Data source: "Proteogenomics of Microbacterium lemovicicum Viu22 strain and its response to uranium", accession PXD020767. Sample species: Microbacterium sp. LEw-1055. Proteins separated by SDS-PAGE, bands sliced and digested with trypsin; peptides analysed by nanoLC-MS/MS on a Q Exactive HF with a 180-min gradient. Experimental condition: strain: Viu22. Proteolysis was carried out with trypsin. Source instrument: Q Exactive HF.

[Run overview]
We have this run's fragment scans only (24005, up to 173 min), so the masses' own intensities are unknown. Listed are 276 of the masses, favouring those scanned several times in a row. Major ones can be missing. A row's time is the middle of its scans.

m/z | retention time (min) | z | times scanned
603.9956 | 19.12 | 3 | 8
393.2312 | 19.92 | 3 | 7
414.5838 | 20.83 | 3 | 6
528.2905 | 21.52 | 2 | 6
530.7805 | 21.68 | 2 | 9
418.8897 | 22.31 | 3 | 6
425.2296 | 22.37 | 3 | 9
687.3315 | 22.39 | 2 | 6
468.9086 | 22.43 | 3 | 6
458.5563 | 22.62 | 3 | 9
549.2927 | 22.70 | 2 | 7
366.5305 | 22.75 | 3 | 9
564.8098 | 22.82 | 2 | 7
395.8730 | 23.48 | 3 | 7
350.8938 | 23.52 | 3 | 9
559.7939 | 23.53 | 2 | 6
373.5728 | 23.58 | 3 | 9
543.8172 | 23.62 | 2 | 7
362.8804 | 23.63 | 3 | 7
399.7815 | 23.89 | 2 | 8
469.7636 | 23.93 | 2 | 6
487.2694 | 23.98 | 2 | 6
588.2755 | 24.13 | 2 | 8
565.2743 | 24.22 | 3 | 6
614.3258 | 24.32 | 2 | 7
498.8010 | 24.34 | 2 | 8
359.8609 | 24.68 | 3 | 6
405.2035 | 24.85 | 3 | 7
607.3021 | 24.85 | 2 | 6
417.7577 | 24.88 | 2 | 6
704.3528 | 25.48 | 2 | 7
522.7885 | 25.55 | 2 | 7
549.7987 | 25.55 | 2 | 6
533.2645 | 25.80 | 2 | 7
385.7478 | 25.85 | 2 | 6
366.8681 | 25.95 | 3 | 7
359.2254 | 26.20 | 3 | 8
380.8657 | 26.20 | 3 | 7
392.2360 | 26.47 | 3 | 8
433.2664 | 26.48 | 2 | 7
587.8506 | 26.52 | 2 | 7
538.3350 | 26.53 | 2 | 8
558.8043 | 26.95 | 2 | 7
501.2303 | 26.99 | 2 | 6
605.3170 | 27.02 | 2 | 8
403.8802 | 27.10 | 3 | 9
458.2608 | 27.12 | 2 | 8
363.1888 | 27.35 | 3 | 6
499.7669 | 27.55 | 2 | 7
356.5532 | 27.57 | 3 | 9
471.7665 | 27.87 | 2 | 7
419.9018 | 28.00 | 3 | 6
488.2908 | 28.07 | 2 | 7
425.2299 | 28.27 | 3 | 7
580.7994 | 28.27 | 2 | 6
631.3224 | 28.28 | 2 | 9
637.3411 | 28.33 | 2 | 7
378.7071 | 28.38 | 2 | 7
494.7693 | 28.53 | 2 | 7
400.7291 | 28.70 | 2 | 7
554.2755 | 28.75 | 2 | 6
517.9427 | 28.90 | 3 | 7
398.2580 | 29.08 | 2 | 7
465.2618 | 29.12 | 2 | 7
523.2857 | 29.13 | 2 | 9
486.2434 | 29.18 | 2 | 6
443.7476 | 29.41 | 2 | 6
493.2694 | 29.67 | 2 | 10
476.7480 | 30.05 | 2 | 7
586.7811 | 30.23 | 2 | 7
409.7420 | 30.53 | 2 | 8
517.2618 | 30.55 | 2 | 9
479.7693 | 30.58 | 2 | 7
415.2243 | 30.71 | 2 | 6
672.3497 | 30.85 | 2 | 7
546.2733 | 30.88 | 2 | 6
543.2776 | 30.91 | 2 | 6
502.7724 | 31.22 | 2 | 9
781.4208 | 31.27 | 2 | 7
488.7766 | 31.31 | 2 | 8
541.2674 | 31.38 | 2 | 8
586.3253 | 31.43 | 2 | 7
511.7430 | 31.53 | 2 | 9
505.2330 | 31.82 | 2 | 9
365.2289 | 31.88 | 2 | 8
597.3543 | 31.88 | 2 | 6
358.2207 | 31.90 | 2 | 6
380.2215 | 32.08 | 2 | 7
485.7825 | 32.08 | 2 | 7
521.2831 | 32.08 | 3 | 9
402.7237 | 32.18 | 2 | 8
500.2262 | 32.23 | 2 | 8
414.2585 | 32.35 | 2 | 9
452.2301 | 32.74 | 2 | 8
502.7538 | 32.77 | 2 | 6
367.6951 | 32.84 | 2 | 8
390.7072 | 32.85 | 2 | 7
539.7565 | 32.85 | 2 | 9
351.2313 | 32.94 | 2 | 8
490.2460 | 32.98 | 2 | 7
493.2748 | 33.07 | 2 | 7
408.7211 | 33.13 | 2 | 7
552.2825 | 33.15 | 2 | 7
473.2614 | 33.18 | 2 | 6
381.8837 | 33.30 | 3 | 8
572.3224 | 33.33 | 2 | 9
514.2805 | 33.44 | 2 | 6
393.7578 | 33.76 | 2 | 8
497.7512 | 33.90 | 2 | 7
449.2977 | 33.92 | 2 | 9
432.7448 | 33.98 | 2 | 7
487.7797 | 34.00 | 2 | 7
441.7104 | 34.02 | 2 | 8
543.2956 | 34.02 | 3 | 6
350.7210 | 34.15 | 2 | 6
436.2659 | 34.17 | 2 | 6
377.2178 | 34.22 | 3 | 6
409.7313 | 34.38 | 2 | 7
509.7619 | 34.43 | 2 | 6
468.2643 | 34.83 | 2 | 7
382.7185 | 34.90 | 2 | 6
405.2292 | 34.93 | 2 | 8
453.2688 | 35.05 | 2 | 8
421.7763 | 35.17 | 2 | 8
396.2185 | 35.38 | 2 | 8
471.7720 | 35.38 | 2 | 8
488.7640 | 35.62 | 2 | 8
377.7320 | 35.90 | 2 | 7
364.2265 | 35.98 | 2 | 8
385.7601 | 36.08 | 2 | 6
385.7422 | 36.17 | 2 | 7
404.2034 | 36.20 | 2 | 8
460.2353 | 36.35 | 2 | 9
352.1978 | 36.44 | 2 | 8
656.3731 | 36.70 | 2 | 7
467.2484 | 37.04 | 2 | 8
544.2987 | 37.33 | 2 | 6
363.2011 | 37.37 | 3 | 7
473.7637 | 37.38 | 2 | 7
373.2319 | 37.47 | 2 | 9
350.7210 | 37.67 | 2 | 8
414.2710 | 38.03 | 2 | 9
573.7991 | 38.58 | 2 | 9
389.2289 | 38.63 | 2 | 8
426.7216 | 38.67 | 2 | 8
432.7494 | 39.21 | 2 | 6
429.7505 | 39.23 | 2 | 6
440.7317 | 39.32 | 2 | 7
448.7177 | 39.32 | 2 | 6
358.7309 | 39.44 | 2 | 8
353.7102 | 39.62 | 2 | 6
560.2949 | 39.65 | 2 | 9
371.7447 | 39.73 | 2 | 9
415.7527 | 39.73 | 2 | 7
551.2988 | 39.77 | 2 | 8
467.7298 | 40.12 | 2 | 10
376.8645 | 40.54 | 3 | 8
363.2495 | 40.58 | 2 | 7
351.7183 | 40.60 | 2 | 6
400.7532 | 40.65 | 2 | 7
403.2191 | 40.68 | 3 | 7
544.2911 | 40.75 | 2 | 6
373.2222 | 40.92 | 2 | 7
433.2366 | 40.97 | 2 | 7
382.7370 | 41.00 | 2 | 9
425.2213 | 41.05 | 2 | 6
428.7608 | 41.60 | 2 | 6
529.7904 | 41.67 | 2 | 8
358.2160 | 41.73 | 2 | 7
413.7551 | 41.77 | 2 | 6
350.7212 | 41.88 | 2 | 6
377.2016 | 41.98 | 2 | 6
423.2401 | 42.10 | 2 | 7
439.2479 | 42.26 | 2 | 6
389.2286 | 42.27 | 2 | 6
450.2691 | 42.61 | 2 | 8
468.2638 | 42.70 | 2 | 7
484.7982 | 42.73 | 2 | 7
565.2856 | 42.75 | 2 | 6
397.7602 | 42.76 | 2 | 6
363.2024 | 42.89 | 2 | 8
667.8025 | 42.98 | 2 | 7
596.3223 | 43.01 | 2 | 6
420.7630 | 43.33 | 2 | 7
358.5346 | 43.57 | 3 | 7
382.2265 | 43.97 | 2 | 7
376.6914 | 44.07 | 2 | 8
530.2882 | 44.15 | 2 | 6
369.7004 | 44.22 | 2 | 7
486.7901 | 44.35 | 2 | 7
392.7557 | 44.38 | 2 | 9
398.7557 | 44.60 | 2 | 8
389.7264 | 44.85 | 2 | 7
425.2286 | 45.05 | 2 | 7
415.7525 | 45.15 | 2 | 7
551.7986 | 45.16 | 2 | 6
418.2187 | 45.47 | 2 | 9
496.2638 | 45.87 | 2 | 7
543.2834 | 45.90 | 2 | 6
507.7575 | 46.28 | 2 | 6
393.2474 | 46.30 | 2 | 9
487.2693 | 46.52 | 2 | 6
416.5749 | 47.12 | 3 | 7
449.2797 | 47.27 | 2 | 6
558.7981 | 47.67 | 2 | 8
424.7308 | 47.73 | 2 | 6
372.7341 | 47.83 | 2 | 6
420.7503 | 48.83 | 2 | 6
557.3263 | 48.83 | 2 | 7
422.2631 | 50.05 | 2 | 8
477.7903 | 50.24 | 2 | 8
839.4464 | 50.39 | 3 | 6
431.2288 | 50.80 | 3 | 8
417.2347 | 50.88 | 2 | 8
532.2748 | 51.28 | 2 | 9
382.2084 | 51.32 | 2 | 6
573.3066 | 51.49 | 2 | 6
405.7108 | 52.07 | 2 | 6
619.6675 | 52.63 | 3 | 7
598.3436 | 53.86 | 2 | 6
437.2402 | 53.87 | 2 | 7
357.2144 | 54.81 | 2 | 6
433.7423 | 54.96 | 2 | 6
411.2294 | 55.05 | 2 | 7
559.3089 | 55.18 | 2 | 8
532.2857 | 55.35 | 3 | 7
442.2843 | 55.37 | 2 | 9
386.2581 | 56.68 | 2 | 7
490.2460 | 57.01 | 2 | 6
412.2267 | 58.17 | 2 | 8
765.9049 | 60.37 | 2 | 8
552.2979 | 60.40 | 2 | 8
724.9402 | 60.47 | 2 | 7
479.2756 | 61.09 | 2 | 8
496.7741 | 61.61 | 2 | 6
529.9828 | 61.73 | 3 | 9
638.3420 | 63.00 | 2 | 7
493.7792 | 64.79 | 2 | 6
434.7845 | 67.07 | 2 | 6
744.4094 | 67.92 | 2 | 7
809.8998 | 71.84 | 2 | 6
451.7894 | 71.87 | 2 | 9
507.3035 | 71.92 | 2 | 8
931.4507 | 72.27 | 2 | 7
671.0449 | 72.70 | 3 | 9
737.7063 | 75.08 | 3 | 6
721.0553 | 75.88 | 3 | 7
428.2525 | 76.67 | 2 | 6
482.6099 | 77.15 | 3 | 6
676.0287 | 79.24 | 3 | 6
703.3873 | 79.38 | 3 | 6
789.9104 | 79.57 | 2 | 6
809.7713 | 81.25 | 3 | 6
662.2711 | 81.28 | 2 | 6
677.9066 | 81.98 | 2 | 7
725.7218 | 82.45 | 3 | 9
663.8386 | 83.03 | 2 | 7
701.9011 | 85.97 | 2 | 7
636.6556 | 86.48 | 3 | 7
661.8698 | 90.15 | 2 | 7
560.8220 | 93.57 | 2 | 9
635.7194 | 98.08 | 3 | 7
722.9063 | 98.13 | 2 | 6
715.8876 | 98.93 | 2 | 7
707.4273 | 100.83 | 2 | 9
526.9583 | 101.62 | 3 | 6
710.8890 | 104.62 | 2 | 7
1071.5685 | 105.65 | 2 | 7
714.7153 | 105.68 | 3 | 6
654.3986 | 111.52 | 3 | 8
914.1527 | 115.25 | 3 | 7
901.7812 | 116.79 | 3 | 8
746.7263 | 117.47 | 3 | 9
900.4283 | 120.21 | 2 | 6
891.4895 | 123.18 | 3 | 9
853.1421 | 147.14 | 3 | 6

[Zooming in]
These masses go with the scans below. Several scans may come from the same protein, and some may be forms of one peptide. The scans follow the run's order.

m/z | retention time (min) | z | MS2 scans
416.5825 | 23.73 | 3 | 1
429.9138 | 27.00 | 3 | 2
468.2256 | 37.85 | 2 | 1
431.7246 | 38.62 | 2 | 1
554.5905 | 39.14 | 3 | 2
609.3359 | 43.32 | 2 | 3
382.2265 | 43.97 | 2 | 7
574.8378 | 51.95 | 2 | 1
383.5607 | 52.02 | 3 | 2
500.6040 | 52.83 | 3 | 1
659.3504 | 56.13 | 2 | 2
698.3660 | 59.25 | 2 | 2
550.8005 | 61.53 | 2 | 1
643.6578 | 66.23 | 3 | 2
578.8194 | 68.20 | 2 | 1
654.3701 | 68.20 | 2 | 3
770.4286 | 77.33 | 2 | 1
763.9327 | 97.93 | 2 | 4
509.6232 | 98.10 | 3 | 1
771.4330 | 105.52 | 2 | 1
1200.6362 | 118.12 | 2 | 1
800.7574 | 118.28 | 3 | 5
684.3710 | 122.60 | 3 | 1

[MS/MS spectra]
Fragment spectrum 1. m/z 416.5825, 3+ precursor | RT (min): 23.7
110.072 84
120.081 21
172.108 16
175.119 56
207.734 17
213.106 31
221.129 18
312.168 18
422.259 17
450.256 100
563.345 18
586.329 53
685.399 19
Match: RGVHIVVGTPGR
Est. probability: 0.90
Matched peaks: 450.256 b4 | 110.072 imm(H) | 175.119 y1 | 586.329 y6 | 685.399 y7 | 312.168 y3-NH3 | 563.345 b5 | 422.259 a4

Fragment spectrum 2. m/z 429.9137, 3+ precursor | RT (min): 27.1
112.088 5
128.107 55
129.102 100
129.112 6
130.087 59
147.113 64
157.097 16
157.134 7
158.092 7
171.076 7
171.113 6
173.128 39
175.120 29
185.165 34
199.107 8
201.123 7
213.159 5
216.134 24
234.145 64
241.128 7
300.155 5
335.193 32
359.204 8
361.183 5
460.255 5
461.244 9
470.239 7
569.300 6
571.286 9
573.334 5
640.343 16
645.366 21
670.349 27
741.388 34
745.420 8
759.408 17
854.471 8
Match: VTTRPDVALTSK
Est. probability: 0.90
Matched peaks: 129.102 y1-H2O | 147.113 y1 | 234.145 y2 | 130.087 y1-NH3 | 173.128 a2 | 335.193 y3 | 670.349 b6 | 216.134 y2-H2O | 359.204 internal TTR | 470.239 internal TRPD | 201.123 b2 | 171.113 internal VA | 129.112 imm(R) | 112.088 imm(R-NH3)

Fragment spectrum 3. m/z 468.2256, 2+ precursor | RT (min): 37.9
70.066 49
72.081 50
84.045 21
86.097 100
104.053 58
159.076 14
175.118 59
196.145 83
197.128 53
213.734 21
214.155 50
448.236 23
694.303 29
Match: QIMDAMAR
Est. probability: 0.90
Matched peaks: 86.097 imm(L/I) | 175.118 y1 | 104.053 imm(M) | 214.155 a2 | 694.303 y6 | 448.236 y4 | 84.045 imm(Q-NH3)

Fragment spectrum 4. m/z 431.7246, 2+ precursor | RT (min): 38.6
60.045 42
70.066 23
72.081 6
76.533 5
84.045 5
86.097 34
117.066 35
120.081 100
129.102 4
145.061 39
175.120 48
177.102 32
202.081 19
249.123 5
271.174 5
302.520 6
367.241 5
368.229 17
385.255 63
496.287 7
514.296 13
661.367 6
Match: SGGFEPLR
Est. probability: 0.99
Matched peaks: 120.081 imm(F) | 385.255 y3 | 175.120 y1 | 60.045 a1 | 145.061 b2 | 117.066 a2 | 86.097 imm(L/I) | 70.066 imm(P) | 202.081 b3 | 368.229 y3-NH3 | 514.296 y4 | 496.287 y4-H2O | 661.367 y5 | 84.045 imm(E-H2O) | 271.174 y2-NH3

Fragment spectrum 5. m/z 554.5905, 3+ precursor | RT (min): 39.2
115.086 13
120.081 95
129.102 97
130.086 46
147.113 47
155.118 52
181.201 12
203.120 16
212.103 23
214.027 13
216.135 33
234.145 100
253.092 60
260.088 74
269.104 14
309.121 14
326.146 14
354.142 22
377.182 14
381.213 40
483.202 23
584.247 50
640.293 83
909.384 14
Match: VMHDTPNNLSGDFSK
Est. probability: 0.99
Matched peaks: 234.145 y2 | 129.102 y1-H2O | 120.081 imm(F) | 640.293 y6 | 260.088 internal SGD | 253.092 internal HD | 584.247 b5 | 147.113 y1 | 130.086 y1-NH3 | 381.213 y3 | 216.135 y2-H2O | 212.103 internal PN | 483.202 b4 | 354.142 internal HDT | 203.120 a2 | 909.384 b8 | 326.146 internal PNN | 269.104 internal MH

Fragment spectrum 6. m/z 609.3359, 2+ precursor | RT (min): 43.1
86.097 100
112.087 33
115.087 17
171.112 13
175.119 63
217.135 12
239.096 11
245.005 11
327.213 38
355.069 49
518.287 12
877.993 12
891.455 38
Match: LGRPFEEITR
Est. probability: 0.90
Matched peaks: 86.097 imm(L/I) | 175.119 y1 | 327.213 b3 | 891.455 y7 | 112.087 imm(R-NH3) | 171.112 b2 | 518.287 y4

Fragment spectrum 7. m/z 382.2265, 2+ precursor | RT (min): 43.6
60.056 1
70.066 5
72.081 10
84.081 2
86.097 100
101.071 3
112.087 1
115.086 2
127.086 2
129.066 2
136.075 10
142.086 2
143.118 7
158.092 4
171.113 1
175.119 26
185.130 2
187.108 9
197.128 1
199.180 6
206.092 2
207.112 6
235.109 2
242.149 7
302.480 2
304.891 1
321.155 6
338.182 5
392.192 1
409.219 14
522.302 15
Match: AGLLAYR
Est. probability: 0.80
Other candidates: none of these [0.20]
Matched peaks: 86.097 imm(L/I) | 175.119 y1 | 522.302 y4 | 409.219 y3 | 136.075 imm(Y) | 143.118 internal GL-CO | 242.149 b3 | 207.112 internal AY-CO | 321.155 y2-NH3 | 338.182 y2 | 158.092 y1-NH3 | 101.071 a2 | 129.066 b2 | 185.130 internal LA | 235.109 internal AY | 392.192 y3-NH3 | 112.087 imm(R-NH3) | 171.113 internal GL

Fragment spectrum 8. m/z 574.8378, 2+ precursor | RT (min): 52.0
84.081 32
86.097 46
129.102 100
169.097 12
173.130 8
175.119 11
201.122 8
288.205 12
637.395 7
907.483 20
Match: LKDVLYEIR
Est. probability: 0.90
Matched peaks: 86.097 imm(L/I) | 84.081 imm(K-NH3) | 907.483 y7 | 288.205 y2 | 175.119 y1

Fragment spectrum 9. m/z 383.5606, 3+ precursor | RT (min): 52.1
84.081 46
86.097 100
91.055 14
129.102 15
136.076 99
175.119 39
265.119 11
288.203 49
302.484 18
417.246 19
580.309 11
Match: LKDVLYEIR
Est. probability: 0.99
Matched peaks: 86.097 imm(L/I) | 136.076 imm(Y) | 288.203 y2 | 84.081 imm(K-NH3) | 175.119 y1 | 417.246 y3 | 580.309 y4

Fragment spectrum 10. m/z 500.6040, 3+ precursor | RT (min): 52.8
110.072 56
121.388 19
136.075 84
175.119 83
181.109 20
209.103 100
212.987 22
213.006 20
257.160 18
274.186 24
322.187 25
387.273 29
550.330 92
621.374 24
Match: AHLELGGNSAYIVR
Est. probability: 0.99
Matched peaks: 209.103 b2 | 550.330 y4 | 136.075 imm(Y) | 175.119 y1 | 110.072 imm(H) | 387.273 y3 | 322.187 b3 | 621.374 y5 | 274.186 y2 | 181.109 a2 | 257.160 y2-NH3

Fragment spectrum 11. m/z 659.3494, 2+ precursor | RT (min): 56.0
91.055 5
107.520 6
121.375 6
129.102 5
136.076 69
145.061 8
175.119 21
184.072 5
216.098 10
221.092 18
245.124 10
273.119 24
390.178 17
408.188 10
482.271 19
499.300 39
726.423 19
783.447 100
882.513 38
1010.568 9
Match: YGSGAVGGGIPNLR
Est. probability: 0.99
Matched peaks: 783.447 y8 | 136.076 imm(Y) | 499.300 y4 | 882.513 y9 | 273.119 internal GSGA | 175.119 y1 | 726.423 y7 | 482.271 y4-NH3 | 221.092 b2 | 216.098 internal SGA | 1010.568 y11 | 145.061 internal GS

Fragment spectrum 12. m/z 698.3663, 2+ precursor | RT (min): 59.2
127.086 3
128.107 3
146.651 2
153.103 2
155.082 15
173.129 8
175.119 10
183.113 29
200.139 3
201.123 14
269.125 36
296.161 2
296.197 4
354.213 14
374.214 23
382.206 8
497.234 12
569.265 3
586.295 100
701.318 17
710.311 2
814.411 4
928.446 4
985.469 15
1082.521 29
Match: no reliable match

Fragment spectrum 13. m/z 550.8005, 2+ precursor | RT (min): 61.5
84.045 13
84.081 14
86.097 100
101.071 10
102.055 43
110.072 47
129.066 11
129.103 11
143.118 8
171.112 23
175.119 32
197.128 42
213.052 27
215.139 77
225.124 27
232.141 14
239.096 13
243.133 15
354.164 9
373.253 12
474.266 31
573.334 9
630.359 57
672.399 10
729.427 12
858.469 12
Match: EIEVGVLEGR
Est. probability: 0.99
Matched peaks: 86.097 imm(L/I) | 215.139 a2 | 630.359 y6 | 102.055 a1 | 175.119 y1 | 474.266 y4 | 225.124 b2-H2O | 243.133 b2 | 232.141 y2 | 84.045 imm(E-H2O) | 858.469 y8 | 729.427 y7 | 354.164 b3-H2O | 573.334 y5

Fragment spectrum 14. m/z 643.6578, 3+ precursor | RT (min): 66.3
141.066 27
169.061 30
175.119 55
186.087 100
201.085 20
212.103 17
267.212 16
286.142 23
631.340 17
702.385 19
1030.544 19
Match: ANAEIGDLDAEKADLIDR
Est. probability: 0.90
Matched peaks: 186.087 b2 | 175.119 y1 | 169.061 b2-NH3 | 286.142 internal IGD | 201.085 internal AE | 1030.544 y9 | 702.385 y6 | 631.340 y5

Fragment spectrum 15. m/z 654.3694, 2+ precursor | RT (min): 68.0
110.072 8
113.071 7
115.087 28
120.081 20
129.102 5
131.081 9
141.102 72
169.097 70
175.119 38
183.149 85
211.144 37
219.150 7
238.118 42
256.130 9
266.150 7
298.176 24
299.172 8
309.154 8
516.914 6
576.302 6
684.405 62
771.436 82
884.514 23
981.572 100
Match: GTPAPISPGEILR
Est. probability: 0.99
Matched peaks: 981.572 y9 | 183.149 internal PI-CO | 771.436 y7 | 141.102 internal PA-CO | 169.097 internal PA | 684.405 y6 | 238.118 b3-H2O | 175.119 y1 | 211.144 internal PI | 298.176 internal PIS | 884.514 y8 | 256.130 b3 | 131.081 a2 | 309.154 b4-H2O | 266.150 internal PAP

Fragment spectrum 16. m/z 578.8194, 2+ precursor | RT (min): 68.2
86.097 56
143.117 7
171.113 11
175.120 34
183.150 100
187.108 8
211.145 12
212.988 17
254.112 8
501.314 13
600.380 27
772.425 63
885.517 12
Match: SSPIGDVAAAIR
Est. probability: 0.90
Matched peaks: 183.150 internal PI-CO | 772.425 y8 | 86.097 imm(L/I) | 175.120 y1 | 600.380 y6 | 501.314 y5 | 211.145 internal PI | 885.517 y9 | 171.113 internal IG | 254.112 b3-H2O | 143.117 internal IG-CO

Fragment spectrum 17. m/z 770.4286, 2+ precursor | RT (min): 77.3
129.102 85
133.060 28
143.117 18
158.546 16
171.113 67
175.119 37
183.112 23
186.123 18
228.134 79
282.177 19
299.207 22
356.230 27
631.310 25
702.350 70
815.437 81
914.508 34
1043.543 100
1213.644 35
Match: LGGVGIEVIAAENAAR
Est. probability: 0.99
Matched peaks: 1043.543 y10 | 815.437 y8 | 228.134 b3 | 702.350 y7 | 171.113 b2 | 175.119 y1 | 1213.644 y12 | 914.508 y9 | 631.310 y6 | 143.117 a2

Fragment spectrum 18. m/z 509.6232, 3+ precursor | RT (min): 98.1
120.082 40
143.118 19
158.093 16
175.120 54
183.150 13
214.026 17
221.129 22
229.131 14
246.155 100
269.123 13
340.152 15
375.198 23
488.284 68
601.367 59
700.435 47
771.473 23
Match: AGLSAQEVAVLLEAR
Est. probability: 0.99
Matched peaks: 246.155 y2 | 488.284 y4 | 601.367 y5 | 175.120 y1 | 700.435 y6 | 771.473 y7 | 375.198 y3 | 158.093 y1-NH3 | 229.131 y2-NH3

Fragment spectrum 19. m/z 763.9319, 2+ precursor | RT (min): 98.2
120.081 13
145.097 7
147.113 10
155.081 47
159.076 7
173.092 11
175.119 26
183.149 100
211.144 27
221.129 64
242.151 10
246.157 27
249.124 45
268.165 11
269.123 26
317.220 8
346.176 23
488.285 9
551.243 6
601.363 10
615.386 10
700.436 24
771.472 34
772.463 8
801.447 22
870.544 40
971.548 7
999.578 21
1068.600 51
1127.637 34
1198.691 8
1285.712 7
Same neutral mass as scan 18, at another charge and at about the same time. Recurring here: that scan's y1, y2, y4, y5, y6 and y7.
Match: AGLSAQEVAVLLEAR
Est. probability: 0.99
Matched peaks: 870.544 y8 | 771.472 y7 | 1127.637 y10 | 246.157 y2 | 175.119 y1 | 700.436 y6 | 999.578 y9 | 601.363 y5 | 242.151 b3 | 488.285 y4 | 1198.691 y11 | 1285.712 y12
Likely also present: TFPIPGIADNAIGLK, 2+, precursor 763.93. Ions: 147.113 y1 | 249.124 b2 | 317.220 y3 | 346.176 b3 | 615.386 y6 | 801.447 y8 | 971.548 y10 | 1068.600 y11

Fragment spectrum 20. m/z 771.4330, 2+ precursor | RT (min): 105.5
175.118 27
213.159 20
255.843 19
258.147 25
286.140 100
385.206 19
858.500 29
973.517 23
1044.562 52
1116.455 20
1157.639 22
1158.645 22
Match: DGIVLADGLAIESLR
Est. probability: 0.90
Matched peaks: 286.140 b3 | 1044.562 y10 | 858.500 y8 | 175.118 y1 | 258.147 a3 | 973.517 y9 | 1158.645 y11 13C | 1157.639 y11 | 213.159 internal IV | 385.206 b4

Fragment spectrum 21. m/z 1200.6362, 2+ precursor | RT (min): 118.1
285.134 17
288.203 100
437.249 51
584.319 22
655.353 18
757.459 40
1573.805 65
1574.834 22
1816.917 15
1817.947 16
Match: TVVHFAATPGADTFIDLIAGDIR
Est. probability: 0.90
Matched peaks: 288.203 y2 | 1573.805 y15 | 437.249 b4 | 757.459 y7 | 584.319 b5 | 655.353 b6 | 285.134 internal HF | 1816.917 y18

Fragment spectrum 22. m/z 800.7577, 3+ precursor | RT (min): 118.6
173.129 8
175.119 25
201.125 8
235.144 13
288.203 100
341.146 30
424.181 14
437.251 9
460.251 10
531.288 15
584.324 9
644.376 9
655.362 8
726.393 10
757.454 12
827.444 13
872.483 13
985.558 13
The same neutral mass as scan 21, in a different charge state. The peaks in common include scan 21's b4, b5, b6, y2 and y7.
Match: TVVHFAATPGADTFIDLIAGDIR
Est. probability: 0.99
Matched peaks: 288.203 y2 | 341.146 internal PGAD | 175.119 y1 | 531.288 y5 | 827.444 b8 | 872.483 y8 | 985.558 y9 | 757.454 y7 | 726.393 b7 | 460.251 y4 | 584.324 b5 | 644.376 y6 | 437.251 b4 | 201.125 b2 | 173.129 a2 | 655.362 b6

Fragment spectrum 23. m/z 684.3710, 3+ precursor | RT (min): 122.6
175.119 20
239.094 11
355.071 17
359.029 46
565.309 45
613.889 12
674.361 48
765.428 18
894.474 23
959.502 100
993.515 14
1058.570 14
Match: RAAFLDLGDVVESLGGLYR
Est. probability: 0.90
Matched peaks: 959.502 b9 | 674.361 b6 | 565.309 y5 | 894.474 y8 | 175.119 y1 | 765.428 y7 | 1058.570 b10

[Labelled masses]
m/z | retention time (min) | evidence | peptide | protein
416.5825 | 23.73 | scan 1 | RGVHIVVGTPGR | -
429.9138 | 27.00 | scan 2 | VTTRPDVALTSK | -
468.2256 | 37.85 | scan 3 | QIMDAMAR | -
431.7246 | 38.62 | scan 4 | SGGFEPLR | -
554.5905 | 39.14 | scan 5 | VMHDTPNNLSGDFSK | -
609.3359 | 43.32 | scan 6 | LGRPFEEITR | -
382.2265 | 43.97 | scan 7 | AGLLAYR (uncertain) | -
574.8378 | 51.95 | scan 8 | LKDVLYEIR | alanine transaminase (A0A2T7WYV5)
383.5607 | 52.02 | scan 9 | LKDVLYEIR | alanine transaminase (A0A2T7WYV5)
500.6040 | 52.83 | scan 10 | AHLELGGNSAYIVR | -
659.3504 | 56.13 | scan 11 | YGSGAVGGGIPNLR | -
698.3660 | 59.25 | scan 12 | no label | -
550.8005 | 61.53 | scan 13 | EIEVGVLEGR | -
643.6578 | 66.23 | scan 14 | ANAEIGDLDAEKADLIDR | -
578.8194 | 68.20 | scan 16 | SSPIGDVAAAIR | -
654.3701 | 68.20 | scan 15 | GTPAPISPGEILR | -
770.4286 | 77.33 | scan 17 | LGGVGIEVIAAENAAR | -
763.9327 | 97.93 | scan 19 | AGLSAQEVAVLLEAR | -
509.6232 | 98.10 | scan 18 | AGLSAQEVAVLLEAR | -
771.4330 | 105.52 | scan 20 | DGIVLADGLAIESLR | -
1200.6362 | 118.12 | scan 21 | TVVHFAATPGADTFIDLIAGDIR | -
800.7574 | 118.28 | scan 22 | TVVHFAATPGADTFIDLIAGDIR | -
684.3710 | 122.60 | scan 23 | RAAFLDLGDVVESLGGLYR | -